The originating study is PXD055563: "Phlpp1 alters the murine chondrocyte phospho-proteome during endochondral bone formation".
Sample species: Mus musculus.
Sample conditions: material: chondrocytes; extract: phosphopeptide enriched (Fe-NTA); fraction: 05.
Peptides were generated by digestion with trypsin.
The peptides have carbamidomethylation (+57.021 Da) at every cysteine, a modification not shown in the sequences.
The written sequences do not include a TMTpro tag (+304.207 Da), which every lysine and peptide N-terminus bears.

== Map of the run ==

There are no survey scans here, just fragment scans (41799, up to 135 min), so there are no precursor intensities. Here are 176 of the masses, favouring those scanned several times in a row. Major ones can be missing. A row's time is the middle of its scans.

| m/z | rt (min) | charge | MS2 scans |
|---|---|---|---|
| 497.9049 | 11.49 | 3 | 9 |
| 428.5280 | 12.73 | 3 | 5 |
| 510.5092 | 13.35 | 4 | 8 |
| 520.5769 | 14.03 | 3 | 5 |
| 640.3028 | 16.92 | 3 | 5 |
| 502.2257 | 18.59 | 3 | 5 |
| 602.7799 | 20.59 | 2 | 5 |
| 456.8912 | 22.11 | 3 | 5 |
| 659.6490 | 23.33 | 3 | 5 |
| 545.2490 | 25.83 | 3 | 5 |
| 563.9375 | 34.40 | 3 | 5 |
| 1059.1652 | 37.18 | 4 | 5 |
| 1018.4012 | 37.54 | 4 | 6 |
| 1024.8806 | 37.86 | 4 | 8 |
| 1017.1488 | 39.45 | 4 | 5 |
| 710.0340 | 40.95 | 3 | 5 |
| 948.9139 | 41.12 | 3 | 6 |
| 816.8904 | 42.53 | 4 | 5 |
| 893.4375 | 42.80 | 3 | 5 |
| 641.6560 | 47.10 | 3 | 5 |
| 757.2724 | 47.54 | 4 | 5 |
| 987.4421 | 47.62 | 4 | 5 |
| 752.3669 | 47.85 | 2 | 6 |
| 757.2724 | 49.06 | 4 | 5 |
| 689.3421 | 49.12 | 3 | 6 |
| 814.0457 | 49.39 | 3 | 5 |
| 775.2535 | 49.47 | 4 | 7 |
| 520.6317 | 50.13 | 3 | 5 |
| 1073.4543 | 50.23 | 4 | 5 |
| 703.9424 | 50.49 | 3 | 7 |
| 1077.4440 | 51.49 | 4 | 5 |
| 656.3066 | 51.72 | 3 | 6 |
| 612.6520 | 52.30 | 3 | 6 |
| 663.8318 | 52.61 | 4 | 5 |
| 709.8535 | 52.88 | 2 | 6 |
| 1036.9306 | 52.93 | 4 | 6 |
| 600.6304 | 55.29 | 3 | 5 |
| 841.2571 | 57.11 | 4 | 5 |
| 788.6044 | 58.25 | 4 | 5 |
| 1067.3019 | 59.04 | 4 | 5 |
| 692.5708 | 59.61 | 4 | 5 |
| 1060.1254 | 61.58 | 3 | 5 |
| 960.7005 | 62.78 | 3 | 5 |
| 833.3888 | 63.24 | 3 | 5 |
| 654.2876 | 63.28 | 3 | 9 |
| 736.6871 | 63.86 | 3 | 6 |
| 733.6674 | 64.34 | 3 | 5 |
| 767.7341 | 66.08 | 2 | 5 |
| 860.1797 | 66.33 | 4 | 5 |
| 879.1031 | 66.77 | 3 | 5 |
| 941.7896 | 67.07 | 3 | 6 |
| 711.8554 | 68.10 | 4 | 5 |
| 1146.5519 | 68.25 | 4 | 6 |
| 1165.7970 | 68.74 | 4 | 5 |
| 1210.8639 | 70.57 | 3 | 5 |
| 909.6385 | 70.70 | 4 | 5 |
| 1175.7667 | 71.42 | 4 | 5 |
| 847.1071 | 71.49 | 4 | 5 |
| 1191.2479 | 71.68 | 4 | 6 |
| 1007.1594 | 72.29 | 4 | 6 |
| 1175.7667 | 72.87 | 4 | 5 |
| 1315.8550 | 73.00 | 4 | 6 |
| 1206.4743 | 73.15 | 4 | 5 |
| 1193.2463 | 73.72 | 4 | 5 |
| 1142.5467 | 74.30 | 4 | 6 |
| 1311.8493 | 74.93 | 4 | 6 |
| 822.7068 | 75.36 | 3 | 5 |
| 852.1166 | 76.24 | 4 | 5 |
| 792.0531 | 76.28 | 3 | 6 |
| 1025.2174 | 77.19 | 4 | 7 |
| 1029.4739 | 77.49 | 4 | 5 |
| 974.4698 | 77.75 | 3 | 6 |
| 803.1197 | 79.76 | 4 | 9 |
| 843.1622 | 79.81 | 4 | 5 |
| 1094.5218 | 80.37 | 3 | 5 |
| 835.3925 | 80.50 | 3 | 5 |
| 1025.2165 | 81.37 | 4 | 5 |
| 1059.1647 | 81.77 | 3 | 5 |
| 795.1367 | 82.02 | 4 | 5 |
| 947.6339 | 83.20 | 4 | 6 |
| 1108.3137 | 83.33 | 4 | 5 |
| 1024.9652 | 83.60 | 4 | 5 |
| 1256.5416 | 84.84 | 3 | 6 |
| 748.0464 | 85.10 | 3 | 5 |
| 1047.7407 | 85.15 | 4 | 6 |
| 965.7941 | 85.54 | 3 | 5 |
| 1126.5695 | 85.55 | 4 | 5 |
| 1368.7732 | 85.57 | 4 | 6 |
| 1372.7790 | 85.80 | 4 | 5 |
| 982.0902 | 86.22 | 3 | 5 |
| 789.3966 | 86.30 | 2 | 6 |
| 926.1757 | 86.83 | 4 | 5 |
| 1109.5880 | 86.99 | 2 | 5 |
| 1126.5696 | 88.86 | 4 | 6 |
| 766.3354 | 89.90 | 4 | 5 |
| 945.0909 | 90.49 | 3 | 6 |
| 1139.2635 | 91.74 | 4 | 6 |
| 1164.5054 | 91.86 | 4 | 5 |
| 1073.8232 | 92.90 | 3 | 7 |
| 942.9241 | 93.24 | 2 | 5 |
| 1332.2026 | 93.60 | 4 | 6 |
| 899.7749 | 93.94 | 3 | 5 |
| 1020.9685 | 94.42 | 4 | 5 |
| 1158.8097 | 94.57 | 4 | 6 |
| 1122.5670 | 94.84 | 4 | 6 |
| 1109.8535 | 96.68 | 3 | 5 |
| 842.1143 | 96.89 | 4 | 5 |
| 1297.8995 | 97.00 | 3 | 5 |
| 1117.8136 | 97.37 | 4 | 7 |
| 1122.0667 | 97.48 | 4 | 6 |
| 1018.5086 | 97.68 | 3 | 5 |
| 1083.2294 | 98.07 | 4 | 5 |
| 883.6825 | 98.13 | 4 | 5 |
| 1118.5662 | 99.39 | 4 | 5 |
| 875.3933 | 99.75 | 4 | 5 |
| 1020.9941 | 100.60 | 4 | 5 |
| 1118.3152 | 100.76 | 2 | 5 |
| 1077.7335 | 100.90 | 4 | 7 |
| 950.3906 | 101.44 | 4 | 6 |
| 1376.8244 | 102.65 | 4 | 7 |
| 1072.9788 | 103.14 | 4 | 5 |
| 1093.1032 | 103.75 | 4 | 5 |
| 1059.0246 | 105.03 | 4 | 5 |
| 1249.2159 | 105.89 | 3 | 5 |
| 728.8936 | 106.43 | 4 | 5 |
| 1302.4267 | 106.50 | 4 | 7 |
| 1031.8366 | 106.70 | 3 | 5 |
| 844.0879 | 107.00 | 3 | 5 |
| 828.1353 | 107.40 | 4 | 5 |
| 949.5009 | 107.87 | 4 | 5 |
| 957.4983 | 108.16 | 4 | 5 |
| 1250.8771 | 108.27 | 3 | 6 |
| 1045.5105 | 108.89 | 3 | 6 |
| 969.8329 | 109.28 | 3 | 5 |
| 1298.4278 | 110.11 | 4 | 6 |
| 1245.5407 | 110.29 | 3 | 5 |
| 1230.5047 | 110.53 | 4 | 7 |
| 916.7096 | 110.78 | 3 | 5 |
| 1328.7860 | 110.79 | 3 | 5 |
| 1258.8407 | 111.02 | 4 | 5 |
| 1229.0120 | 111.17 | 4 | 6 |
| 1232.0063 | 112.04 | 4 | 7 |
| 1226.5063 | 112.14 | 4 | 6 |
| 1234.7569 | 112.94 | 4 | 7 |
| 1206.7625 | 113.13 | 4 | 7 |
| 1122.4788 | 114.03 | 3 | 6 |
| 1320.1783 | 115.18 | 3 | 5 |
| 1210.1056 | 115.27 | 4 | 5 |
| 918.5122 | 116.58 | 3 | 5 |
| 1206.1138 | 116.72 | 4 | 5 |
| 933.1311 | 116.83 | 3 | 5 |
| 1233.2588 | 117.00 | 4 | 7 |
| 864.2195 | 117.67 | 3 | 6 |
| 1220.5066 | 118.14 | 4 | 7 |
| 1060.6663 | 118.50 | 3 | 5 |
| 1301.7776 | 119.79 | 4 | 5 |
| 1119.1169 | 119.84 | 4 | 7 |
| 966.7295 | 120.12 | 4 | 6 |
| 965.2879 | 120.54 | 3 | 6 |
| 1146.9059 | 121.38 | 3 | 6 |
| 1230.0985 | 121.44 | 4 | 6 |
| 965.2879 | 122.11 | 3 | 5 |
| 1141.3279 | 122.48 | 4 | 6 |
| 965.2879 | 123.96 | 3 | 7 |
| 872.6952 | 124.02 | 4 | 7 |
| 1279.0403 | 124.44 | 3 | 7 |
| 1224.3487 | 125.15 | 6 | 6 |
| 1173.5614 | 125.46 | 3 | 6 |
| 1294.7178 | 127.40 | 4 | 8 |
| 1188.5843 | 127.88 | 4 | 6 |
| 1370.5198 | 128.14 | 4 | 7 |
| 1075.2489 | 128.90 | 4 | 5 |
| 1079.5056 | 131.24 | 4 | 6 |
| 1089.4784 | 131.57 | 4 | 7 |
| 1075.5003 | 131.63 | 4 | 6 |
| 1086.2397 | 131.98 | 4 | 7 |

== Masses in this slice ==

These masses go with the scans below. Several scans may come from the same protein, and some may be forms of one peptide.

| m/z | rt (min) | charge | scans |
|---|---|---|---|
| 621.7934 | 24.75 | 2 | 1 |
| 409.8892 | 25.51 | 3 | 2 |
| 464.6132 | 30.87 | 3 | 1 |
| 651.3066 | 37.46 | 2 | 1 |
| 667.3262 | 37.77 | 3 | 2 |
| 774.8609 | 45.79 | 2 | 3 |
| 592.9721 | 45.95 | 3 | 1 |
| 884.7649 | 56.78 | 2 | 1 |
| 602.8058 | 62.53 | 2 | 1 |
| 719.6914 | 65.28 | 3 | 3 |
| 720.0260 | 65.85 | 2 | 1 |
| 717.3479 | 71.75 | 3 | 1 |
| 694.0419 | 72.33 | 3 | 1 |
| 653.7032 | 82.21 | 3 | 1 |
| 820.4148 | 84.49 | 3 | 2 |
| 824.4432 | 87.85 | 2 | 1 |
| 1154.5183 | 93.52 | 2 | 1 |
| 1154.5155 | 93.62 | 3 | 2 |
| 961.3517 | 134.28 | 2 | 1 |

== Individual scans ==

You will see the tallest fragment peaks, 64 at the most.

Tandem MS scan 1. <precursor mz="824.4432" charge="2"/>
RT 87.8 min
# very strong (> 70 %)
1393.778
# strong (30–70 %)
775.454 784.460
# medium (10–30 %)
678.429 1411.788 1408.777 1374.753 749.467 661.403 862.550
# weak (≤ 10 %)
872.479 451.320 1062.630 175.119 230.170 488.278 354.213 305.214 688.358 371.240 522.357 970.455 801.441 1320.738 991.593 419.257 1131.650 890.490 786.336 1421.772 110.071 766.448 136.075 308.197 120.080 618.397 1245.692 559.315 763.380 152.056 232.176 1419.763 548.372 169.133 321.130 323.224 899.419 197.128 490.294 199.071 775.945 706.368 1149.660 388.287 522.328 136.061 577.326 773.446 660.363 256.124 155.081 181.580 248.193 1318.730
Leading candidate: NS[Phospho]AEIAPPLPVR (prob. 99%)
From: Dedicator of cytokinesis protein 5 (Dock5, B2RY04)
Fragment ions:
175.119 y1
305.214 whole tag
308.197 int(PPL)
354.213 y3-NH3
371.240 y3
419.257 b1
488.278 b2-H3PO4
559.315 b3-H3PO4
661.403 y6-NH3
678.429 y6
688.358 b4-H3PO4
749.467 y7
775.454 p-H3PO4++
786.336 b4
801.441 b5-H3PO4
862.550 y8
872.479 b6-H3PO4
899.419 b5
970.455 b6
991.593 y9
1062.630 y10
1131.650 y11-H3PO4

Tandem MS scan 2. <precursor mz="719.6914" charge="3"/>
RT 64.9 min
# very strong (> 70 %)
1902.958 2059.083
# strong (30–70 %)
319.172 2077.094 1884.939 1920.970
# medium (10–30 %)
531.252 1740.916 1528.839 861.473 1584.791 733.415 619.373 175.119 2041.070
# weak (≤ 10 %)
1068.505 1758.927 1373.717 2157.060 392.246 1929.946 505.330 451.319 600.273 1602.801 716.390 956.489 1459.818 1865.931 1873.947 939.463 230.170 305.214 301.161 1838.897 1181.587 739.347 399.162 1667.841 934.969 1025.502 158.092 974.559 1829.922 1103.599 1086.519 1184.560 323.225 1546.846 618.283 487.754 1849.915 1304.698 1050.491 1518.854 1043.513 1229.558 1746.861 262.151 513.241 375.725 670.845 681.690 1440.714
Leading candidate: SLNNQIESIRS[Phospho]PDGSR (prob. 90%); SLNNQIES[Phospho]IRSPDGSR (prob. 5%)
From: Collagen alpha-1(II) chain (Col2a1, P28481)
Fragment ions (first sequence):
158.092 y1-NH3
175.119 y1
262.151 y2
301.161 y3-H2O
305.214 whole tag
319.172 y3
392.246 b1
505.330 b2
513.241 y5-H2O
531.252 y5
600.273 y6-H3PO4
619.373 b3
716.390 b4-NH3
733.415 b4
861.473 b5
939.463 b14-H2O++
956.489 y9-H3PO4
974.559 b6
1103.599 b7
1440.714 y13-H3PO4
1459.818 b10
1528.839 b11-H3PO4
1667.841 y15-H3PO4
1740.916 b13-H3PO4
1838.897 b13
2157.060 p

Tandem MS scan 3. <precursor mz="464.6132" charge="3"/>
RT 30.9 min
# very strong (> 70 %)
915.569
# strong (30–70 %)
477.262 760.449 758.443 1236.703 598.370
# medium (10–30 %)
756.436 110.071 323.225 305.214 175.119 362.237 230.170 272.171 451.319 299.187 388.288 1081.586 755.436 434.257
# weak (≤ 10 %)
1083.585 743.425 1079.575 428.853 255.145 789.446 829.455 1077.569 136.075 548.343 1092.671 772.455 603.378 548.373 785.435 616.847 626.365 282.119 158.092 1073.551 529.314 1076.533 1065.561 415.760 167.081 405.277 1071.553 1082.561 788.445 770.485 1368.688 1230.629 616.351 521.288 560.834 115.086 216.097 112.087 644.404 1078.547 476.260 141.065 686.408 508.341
Leading candidate: GDPNKPR (prob. 98%)
From: High mobility group protein B2 (Hmgb2, P30681)
Fragment ions:
112.087 imm R-NH3
158.092 y1-NH3
175.119 y1
255.145 y2-NH3
272.171 y2
305.214 whole tag
362.237 b1
477.262 b2
560.834 b5++
644.404 int(PNK)
915.569 y5

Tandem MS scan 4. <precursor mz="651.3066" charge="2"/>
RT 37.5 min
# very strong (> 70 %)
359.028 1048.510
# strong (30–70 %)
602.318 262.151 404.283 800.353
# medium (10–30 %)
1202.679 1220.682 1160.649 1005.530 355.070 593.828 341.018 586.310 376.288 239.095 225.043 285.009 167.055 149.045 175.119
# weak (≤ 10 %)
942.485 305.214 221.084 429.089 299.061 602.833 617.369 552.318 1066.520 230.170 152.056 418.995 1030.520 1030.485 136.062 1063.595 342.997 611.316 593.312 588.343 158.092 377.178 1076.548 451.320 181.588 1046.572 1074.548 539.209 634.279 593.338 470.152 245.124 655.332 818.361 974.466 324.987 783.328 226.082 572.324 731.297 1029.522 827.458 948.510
Leading candidate: VPS[Phospho]QEDSR (prob. 99%)
From: Coiled-coil domain-containing protein 22 (Ccdc22, Q9JIG7)
Fragment ions:
158.092 y1-NH3
175.119 y1
245.124 y2-NH3
262.151 y2
305.214 whole tag
376.288 a1
377.178 y3
404.283 b1
602.318 p-H3PO4++
634.279 y5
800.353 y7-H3PO4
827.458 b5-H3PO4
942.485 b6-H3PO4
1029.522 b7-H3PO4

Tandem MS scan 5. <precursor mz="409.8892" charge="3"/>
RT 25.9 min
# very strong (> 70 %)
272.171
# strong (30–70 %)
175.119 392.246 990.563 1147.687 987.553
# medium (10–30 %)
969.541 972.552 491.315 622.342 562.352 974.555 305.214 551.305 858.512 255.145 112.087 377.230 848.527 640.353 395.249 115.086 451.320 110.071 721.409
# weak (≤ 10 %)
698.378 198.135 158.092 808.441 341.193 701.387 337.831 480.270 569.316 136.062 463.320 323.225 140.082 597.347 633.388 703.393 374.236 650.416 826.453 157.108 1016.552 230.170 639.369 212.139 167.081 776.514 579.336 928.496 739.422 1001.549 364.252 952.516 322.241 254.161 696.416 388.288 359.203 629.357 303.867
Leading candidate: SVAARS[Phospho]PR (prob. 99%)
From: DNA polymerase alpha subunit B (Pola2, P33611)
Fragment ions:
112.087 imm R-NH3
157.108 y1-H2O
158.092 y1-NH3
175.119 y1
254.161 y2-H2O
255.145 y2-NH3
272.171 y2
305.214 whole tag
341.193 y3-H3PO4
364.252 a1
377.230 p-H3PO4+++
392.246 b1
395.249 b5++
463.320 a2
491.315 b2
562.352 b3
633.388 b4
639.369 y6-H3PO4
858.512 b6-H3PO4

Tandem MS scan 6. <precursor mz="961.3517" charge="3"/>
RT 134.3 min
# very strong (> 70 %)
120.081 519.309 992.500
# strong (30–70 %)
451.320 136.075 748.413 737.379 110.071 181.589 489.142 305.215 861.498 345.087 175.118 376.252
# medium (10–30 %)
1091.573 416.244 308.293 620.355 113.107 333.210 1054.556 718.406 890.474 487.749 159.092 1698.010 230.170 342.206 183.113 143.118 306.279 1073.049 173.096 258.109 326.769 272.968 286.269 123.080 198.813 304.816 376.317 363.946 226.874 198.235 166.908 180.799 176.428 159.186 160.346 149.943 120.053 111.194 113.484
Leading candidate: no reliable match

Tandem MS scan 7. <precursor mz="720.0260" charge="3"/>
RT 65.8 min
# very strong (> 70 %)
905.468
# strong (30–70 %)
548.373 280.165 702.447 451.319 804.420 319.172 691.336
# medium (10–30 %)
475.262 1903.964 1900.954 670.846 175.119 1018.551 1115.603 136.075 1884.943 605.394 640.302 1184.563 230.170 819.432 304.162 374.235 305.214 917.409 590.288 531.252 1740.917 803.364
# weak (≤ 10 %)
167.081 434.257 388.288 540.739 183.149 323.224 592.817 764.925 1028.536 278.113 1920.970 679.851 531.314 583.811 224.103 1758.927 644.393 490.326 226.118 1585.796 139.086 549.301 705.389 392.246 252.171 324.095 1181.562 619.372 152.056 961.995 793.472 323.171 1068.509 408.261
Leading candidate: SLNNQIESIRS[Phospho]PDGSR with an M+1 precursor (prob. 50%); SLNNQIES[Phospho]IRSPDGSR with an M+1 precursor (prob. 10%)
From: Collagen alpha-1(II) chain (Col2a1, P28481), if the peptide is right
Fragment ions (first sequence):
175.119 y1
305.214 whole tag
319.172 y3
392.246 b1
531.252 y5
619.372 b3
764.925 b11-H3PO4++
1740.917 b13-H3PO4

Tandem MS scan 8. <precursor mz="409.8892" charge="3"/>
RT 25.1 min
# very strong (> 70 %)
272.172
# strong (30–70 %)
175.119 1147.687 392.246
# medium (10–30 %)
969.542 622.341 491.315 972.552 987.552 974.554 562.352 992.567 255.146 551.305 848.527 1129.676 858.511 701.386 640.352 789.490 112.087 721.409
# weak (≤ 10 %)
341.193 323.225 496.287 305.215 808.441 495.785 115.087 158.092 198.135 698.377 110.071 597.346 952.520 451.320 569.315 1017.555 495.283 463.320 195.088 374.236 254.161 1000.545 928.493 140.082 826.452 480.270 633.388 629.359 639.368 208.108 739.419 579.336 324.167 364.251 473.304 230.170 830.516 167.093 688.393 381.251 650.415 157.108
The same precursor as scan 5. The peaks in common include that scan's b1, b2, b3, b4, y1 and y2.
Leading candidate: SVAARS[Phospho]PR (prob. 99%)
From: DNA polymerase alpha subunit B (Pola2, P33611)
Fragment ions:
112.087 imm R-NH3
157.108 y1-H2O
158.092 y1-NH3
175.119 y1
254.161 y2-H2O
255.146 y2-NH3
272.172 y2
305.215 whole tag
341.193 y3-H3PO4
364.251 a1
392.246 b1
463.320 a2
473.304 b2-H2O
491.315 b2
562.352 b3
633.388 b4
639.368 y6-H3PO4
789.490 b5
858.511 b6-H3PO4

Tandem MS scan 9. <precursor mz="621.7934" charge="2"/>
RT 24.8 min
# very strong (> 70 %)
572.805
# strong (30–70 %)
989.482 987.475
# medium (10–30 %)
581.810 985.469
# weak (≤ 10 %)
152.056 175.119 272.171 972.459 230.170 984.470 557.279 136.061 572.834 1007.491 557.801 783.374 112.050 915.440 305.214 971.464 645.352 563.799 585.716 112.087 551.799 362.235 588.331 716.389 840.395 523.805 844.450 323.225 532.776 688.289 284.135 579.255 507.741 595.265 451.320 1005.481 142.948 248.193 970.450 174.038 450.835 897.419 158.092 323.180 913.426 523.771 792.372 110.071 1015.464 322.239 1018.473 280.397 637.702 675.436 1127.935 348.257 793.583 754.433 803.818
Leading candidate: GPEGAQGS[Phospho]R (prob. 99%)
From: Collagen alpha-1(II) chain (Col2a1, P28481)
Fragment ions:
112.087 imm R-NH3
158.092 y1-NH3
175.119 y1
305.214 whole tag
362.235 b1
557.279 y6-H3PO4
572.805 p-H3PO4++
588.331 b3
645.352 b4
716.389 b5
783.374 y8-H3PO4
844.450 b6

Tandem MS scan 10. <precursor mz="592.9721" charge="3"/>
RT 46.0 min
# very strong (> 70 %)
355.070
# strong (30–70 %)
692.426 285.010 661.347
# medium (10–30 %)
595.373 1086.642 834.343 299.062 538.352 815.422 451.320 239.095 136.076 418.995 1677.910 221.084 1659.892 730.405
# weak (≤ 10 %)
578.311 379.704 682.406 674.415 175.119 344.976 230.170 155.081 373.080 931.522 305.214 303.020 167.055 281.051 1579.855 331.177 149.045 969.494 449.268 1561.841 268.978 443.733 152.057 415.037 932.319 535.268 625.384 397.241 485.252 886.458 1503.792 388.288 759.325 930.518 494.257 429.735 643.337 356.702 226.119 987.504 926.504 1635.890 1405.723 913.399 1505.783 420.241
Leading candidate: GSET[Phospho]PGATPGSK (prob. 99%)
From: Splicing factor 3B subunit 1 (Sf3b1, Q99NB9)
Fragment ions:
226.119 int(PGA)
305.214 whole tag
397.241 y5++
449.268 b2
451.320 y1
538.352 y2
578.311 b3
595.373 y3
661.347 b4-H3PO4
674.415 y4-H2O
692.426 y4
759.325 b4
815.422 b6-H3PO4
886.458 b7-H3PO4
913.399 b6
987.504 b8-H3PO4

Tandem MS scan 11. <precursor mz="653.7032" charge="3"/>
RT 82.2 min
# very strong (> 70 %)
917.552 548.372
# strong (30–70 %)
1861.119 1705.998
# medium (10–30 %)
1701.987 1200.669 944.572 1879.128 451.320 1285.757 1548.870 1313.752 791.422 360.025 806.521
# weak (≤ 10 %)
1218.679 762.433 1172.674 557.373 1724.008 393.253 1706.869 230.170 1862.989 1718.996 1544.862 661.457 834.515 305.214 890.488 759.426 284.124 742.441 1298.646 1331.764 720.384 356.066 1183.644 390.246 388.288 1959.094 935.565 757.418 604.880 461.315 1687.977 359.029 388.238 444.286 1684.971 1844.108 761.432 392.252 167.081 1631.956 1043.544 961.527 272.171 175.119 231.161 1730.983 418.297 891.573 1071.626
Leading candidate: RIPYT[Phospho]PGEIPK (prob. 99%)
From: UDP-glucose 6-dehydrogenase (Ugdh, O70475)
Fragment ions:
231.161 b1++
284.124 int(PGE)
305.214 whole tag
451.320 y1
461.315 b1
548.372 y2
557.373 b2-NH3
661.457 y3
806.521 a4
834.515 b4
917.552 b5-H3PO4
944.572 y6
1071.626 b7-H3PO4
1200.669 b8-H3PO4
1298.646 b8
1313.752 b9-H3PO4
1959.094 p

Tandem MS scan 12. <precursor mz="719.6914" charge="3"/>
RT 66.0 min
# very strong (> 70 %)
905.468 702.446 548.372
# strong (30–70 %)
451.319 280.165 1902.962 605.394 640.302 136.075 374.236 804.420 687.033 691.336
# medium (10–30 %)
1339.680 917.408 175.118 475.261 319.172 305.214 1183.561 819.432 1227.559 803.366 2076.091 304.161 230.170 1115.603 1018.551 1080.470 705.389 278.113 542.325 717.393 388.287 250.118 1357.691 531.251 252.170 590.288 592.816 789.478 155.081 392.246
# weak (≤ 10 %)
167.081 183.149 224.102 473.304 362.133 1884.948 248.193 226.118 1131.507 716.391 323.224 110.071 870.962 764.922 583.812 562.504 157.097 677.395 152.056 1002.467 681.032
Leading candidate: SPAY[Phospho]NYESASPGPK with an M+1 precursor (prob. 90%)
Fragment ions:
136.075 imm Y
305.214 whole tag
392.246 b1
451.319 y1
542.325 b3-H2O
548.372 y2
605.394 y3
702.446 y4
789.478 y5
803.366 b4
917.408 b5
1080.470 b6

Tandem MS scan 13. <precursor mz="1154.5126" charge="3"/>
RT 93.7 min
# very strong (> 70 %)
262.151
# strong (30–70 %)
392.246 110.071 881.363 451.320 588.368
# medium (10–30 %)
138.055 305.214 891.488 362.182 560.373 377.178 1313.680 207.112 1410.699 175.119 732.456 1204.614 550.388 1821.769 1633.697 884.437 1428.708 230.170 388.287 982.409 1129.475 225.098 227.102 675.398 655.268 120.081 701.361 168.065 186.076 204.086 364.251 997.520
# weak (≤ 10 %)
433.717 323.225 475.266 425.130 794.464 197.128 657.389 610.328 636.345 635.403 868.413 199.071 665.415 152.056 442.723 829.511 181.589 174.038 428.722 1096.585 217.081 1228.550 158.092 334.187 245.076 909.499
Leading candidate: SPVSFS[Phospho]PTDHSLSTSSGSSVFTPEYDDSR with an M+1 precursor (prob. 40%); SPVSFSPT[Phospho]DHSLSTSSGSSVFTPEYDDSR with an M+1 precursor (prob. 35%); SPVSFSPTDHS[Phospho]LSTSSGSSVFTPEYDDSR with an M+1 precursor (prob. 15%)
From: Mitogen-activated protein kinase kinase kinase 2 (Map3k2, Q61083)
Fragment ions (first sequence):
110.071 imm H
120.081 imm F
158.092 y1-NH3
175.119 y1
197.128 int(PV)
199.071 int(TD-H2O)
217.081 int(TD)
225.098 int(HS)
227.102 int(PE)
262.151 y2
305.214 whole tag
364.251 a1
377.178 y3
392.246 b1
560.373 a3
588.368 b3
655.268 y5
657.389 b4-H2O
675.398 b4
881.363 y7
891.488 b6-H3PO4
982.409 y8
1129.475 y9
1204.614 b9-H3PO4
1228.550 y10
1428.708 b11-H3PO4
1633.697 y15
1821.769 y17

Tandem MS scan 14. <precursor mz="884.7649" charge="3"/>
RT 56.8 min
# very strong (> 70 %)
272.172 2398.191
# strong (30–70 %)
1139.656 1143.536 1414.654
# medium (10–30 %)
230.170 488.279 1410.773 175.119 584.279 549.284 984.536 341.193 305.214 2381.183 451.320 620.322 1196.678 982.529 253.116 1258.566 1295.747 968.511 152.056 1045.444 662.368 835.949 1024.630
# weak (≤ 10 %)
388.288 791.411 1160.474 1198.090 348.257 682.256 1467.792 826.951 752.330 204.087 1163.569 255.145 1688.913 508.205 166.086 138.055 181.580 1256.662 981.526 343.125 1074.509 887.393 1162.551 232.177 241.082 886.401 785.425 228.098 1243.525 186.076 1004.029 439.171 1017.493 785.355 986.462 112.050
Leading candidate: unknown

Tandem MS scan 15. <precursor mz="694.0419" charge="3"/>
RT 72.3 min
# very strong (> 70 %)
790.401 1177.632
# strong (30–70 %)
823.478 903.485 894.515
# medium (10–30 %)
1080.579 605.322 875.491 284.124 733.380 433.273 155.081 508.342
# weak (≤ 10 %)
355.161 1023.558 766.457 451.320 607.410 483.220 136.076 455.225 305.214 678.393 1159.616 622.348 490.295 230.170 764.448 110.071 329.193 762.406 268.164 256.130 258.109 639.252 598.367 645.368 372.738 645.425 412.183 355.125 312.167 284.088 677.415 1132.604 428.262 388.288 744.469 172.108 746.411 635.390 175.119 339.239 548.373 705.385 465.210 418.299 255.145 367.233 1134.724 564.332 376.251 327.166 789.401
Leading candidate: QGDQGIPGEAGAPGLVGPR (prob. 99%)
From: Collagen alpha-1(II) chain (Col2a1, P28481)
Fragment ions:
155.081 int(PG)
175.119 y1
255.145 y2-NH3
258.109 int(GEA)
268.164 int(GIP)
284.124 int(PGE)
305.214 whole tag
312.167 y3-NH3
329.193 y3
355.161 int(PGEA)
367.233 int(PGLV)
412.183 int(PGEAG)
428.262 y4
433.273 b1
483.220 int(PGEAGA)
490.295 b2
598.367 y6
605.322 b3
678.393 y7-NH3
705.385 a4
733.380 b4
762.406 a5
766.457 y8
790.401 b5
823.478 y9
875.491 a6
894.515 y10
903.485 b6
1023.558 y11
1080.579 y12
1159.616 y13-H2O
1177.632 y13

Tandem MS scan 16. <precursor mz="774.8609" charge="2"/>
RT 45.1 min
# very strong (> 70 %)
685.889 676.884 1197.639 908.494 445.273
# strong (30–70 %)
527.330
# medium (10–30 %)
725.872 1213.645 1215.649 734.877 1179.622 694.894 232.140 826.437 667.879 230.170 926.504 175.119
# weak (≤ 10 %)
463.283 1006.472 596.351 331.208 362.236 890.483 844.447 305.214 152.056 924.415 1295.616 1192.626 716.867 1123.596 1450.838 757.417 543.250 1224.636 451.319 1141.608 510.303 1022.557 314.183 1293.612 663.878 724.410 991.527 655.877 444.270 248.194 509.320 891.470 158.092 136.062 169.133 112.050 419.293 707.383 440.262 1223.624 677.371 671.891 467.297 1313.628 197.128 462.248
Leading candidate: GT[Phospho]PSQS[Phospho]PVVGR (prob. 99%)
From: Arf-GAP domain and FG repeat-containing protein 1 (Agfg1, Q8K2K6)
Fragment ions:
158.092 y1-NH3
175.119 y1
232.140 y2
305.214 whole tag
314.183 y3-NH3
331.208 y3
362.236 b1
445.273 b2-H3PO4
510.303 y5-NH3
527.330 y5
543.250 b2
596.351 y6-H3PO4
724.410 y7-H3PO4
725.872 p-H3PO4++
757.417 b5-H3PO4
908.494 y9-H3PO4
924.415 b6-H3PO4
1006.472 y9

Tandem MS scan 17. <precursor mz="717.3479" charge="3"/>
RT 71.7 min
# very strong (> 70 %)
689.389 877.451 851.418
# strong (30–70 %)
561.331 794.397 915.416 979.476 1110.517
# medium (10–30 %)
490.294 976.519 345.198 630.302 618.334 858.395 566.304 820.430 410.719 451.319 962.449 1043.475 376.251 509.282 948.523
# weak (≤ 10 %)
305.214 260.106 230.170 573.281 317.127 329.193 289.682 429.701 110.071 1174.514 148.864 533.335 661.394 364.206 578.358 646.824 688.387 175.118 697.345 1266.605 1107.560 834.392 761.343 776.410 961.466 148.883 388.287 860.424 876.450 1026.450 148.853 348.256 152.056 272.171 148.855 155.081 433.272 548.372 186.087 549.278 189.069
Leading candidate: AGGAQMGVMQGPMGPM[Oxidation]GPR (prob. 99%)
From: Collagen alpha-1(II) chain (Col2a1, P28481)
Fragment ions:
155.081 int(GP)
175.118 y1
186.087 int(QG)
189.069 int(MG)
260.106 int(QM)
272.171 y2
305.214 whole tag
317.127 int(QMG)
329.193 y3
348.256 a1
376.251 b1
429.701 y8++
433.272 b2
490.294 b3
509.282 y5-CH4SO
533.335 a4
561.331 b4
566.304 y6-CH4SO
573.281 y5
630.302 y6
661.394 a5
689.389 b5
697.345 y7-CH4SO
761.343 y7
794.397 y8-CH4SO
820.430 b6
851.418 y9-CH4SO
858.395 y8
860.424 b7-NH3
877.451 b7
915.416 y9
948.523 a8
976.519 b8
979.476 y10-CH4SO
1026.450 y10-NH3
1043.475 y10
1107.560 b9
1110.517 y11-CH4SO
1174.514 y11
1266.605 y13-CH4SO

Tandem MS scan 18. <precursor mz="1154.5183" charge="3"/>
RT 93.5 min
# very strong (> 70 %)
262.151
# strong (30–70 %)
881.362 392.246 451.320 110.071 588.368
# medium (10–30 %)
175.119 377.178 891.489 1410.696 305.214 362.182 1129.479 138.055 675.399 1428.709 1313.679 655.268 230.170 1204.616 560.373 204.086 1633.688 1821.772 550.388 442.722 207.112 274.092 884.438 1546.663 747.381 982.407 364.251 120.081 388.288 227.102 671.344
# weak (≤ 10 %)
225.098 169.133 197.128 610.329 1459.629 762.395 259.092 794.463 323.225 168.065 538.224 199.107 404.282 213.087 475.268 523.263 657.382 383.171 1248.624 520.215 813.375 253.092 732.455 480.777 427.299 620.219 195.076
Leading candidate: SPVSFS[Phospho]PTDHSLSTSSGSSVFTPEYDDSR with an M+1 precursor (prob. 95%)
From: Mitogen-activated protein kinase kinase kinase 2 (Map3k2, Q61083)
Fragment ions:
110.071 imm H
120.081 imm F
169.133 int(PV-CO)
175.119 y1
197.128 int(PV)
199.107 int(PT)
225.098 int(HS)
227.102 int(PE)
253.092 int(DH)
262.151 y2
305.214 whole tag
364.251 a1
377.178 y3
392.246 b1
538.224 int(PTDHS)
560.373 a3
588.368 b3
620.219 int(PEYDD)
655.268 y5
657.382 b4-H2O
671.344 b10-H3PO4++
675.399 b4
881.362 y7
891.489 b6-H3PO4
982.407 y8
1129.479 y9
1204.616 b9-H3PO4
1428.709 b11-H3PO4
1459.629 y13
1546.663 y14
1633.688 y15
1821.772 y17

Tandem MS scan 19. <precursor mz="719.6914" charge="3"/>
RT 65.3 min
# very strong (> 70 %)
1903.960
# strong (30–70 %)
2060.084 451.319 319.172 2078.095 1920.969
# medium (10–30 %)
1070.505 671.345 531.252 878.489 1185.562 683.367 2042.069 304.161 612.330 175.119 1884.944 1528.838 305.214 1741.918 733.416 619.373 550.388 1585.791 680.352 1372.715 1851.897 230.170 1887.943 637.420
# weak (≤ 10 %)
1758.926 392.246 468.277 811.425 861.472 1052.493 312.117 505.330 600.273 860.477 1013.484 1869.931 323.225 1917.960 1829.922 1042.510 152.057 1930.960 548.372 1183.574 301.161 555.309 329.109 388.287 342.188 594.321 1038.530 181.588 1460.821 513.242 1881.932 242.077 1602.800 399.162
Same precursor as scan 2 and at about the same time. Recurring here: that scan's b1, b2, b3, b4, b5, y1, y3 and y5.
Leading candidate: SLNNQIESIRS[Phospho]PDGSR (prob. 98%)
From: Collagen alpha-1(II) chain (Col2a1, P28481)
Fragment ions:
175.119 y1
301.161 y3-H2O
305.214 whole tag
319.172 y3
392.246 b1
505.330 b2
513.242 y5-H2O
531.252 y5
600.273 y6-H3PO4
619.373 b3
733.416 b4
861.472 b5
1528.838 b11-H3PO4

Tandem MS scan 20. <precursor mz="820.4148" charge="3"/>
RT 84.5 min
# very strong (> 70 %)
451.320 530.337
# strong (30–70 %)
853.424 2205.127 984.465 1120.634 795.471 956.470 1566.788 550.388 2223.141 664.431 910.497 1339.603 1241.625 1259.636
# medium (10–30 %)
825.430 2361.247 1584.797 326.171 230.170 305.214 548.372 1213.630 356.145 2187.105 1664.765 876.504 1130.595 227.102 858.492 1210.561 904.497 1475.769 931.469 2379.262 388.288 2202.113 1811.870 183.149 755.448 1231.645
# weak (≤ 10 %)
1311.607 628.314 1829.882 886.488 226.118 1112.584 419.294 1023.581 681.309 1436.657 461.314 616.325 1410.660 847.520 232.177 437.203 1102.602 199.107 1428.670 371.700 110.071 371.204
Leading candidate: RS[Phospho]PQMPEEPLDMNVK (prob. 99%)
From: Protein Jade-3 (Jade3, Q6IE82)
Fragment ions:
199.107 int(PE-CO)
226.118 int(PQ)
227.102 int(PE)
305.214 whole tag
326.171 int(PLD)
356.145 int(PEE)
451.320 y1
461.314 b1
530.337 b2-H3PO4
550.388 y2
628.314 b2
664.431 y3
681.309 int(PEEPLD)
755.448 b4-H3PO4
795.471 y4
825.430 a4
853.424 b4
886.488 b5-H3PO4
910.497 y5
956.470 a5
984.465 b5
1023.581 y6
1112.584 b7-H3PO4
1120.634 y7
1210.561 b7
1241.625 b8-H3PO4
1311.607 a8
1339.603 b8
1436.657 b9
1475.769 y10
1566.788 b11-H3PO4
1664.765 b11
1811.870 b13-H3PO4

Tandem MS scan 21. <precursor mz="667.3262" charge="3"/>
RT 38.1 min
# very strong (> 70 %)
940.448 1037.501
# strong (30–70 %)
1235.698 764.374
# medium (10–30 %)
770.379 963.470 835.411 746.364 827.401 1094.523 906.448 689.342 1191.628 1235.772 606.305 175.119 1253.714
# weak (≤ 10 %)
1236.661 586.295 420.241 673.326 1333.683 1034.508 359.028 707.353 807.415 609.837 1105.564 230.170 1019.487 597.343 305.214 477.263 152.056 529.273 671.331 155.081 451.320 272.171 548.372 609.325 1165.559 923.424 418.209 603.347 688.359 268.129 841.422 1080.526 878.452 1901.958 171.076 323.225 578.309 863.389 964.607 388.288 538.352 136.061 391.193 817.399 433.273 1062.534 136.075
Leading candidate: DGETGAAGPP[Oxidation]GPSGPAGER (prob. 90%)
From: Collagen alpha-1(II) chain (Col2a1, P28481)
Fragment ions:
155.081 int(GP)
171.076 int(P[Oxidation]G)
175.119 y1
268.129 int(GPP[Oxidation])
305.214 whole tag
420.241 b1
477.263 b2
529.273 y5
578.309 a3
586.295 y6
606.305 b3
673.326 y7
689.342 b4-H2O
707.353 b4
746.364 b5-H2O
764.374 b5
770.379 y8
807.415 a6
817.399 b6-H2O
827.401 y9
835.411 b6
878.452 a7
906.448 b7
923.424 y10-NH3
940.448 y10
963.470 b8
1019.487 y11-H2O
1037.501 y11
1094.523 y12
1165.559 y13

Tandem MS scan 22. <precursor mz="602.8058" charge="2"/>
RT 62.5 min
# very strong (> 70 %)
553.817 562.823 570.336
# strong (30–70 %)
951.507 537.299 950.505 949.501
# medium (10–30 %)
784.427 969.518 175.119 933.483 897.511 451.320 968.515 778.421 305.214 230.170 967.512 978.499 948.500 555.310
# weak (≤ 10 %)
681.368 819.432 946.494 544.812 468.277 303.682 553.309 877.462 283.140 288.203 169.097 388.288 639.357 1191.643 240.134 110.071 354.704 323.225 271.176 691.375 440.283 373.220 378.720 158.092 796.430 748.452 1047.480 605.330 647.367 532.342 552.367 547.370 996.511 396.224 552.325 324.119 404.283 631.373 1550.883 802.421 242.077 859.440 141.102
Leading candidate: YS[Phospho]PGQLR (prob. 99%)
From: Matrix-remodeling-associated protein 7 (Mxra7, Q9CZH7)
Fragment ions:
158.092 y1-NH3
175.119 y1
271.176 y2-NH3
283.140 int(PGQ)
288.203 y2
305.214 whole tag
396.224 int(PGQL)
440.283 a1
468.277 b1
537.299 b2-H3PO4
553.309 y5-NH3
553.817 p-H3PO4++
570.336 y5
639.357 y6-H3PO4
691.375 b4-H3PO4
819.432 b5-H3PO4

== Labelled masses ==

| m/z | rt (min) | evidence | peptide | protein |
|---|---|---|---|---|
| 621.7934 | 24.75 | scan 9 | GPEGAQGS[Phospho]R | Col2a1 |
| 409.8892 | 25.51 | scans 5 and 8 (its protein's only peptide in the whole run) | SVAARS[Phospho]PR | Pola2 (rests on one peptide) |
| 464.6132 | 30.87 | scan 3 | GDPNKPR | Hmgb2 |
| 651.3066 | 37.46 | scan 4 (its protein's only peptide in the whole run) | VPS[Phospho]QEDSR | Ccdc22 (rests on one peptide) |
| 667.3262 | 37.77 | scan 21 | DGETGAAGPP[Oxidation]GPSGPAGER | Col2a1 |
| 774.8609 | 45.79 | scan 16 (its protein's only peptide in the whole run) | GT[Phospho]PSQS[Phospho]PVVGR | Agfg1 (rests on one peptide) |
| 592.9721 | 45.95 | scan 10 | GSET[Phospho]PGATPGSK | Sf3b1 |
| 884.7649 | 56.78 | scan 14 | unknown | - |
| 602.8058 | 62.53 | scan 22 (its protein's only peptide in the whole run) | YS[Phospho]PGQLR | Mxra7 (rests on one peptide) |
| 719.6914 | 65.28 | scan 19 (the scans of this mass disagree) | SLNNQIESIRS[Phospho]PDGSR | Col2a1 |
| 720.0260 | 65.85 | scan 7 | SLNNQIESIRS[Phospho]PDGSR with an M+1 precursor (uncertain) | Col2a1, if the peptide is right |
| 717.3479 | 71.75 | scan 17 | AGGAQMGVMQGPMGPM[Oxidation]GPR | Col2a1 |
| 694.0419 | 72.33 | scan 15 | QGDQGIPGEAGAPGLVGPR | Col2a1 |
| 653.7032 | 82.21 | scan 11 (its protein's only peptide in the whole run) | RIPYT[Phospho]PGEIPK | Ugdh (rests on one peptide) |
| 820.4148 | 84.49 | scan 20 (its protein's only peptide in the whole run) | RS[Phospho]PQMPEEPLDMNVK | Jade3 (rests on one peptide) |
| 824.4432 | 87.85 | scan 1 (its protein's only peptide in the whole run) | NS[Phospho]AEIAPPLPVR | Dock5 (rests on one peptide) |
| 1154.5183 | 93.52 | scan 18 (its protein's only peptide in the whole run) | SPVSFS[Phospho]PTDHSLSTSSGSSVFTPEYDDSR with an M+1 precursor | Map3k2 (rests on one peptide) |
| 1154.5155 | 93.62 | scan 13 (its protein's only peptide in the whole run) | SPVSFS[Phospho]PTDHSLSTSSGSSVFTPEYDDSR with an M+1 precursor (site uncertain) | Map3k2 (rests on one peptide) |
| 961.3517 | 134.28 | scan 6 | unknown | - |

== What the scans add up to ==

- Scans 2, 9, 15, 17, 19 and 21: 5 peptides of Collagen alpha-1(II) chain (Col2a1, P28481). These scans cover residues 191-209, 384-392, 635-653, 680-698 and 1261-1276 of its 1487 residues. Scan 7 may belong here too.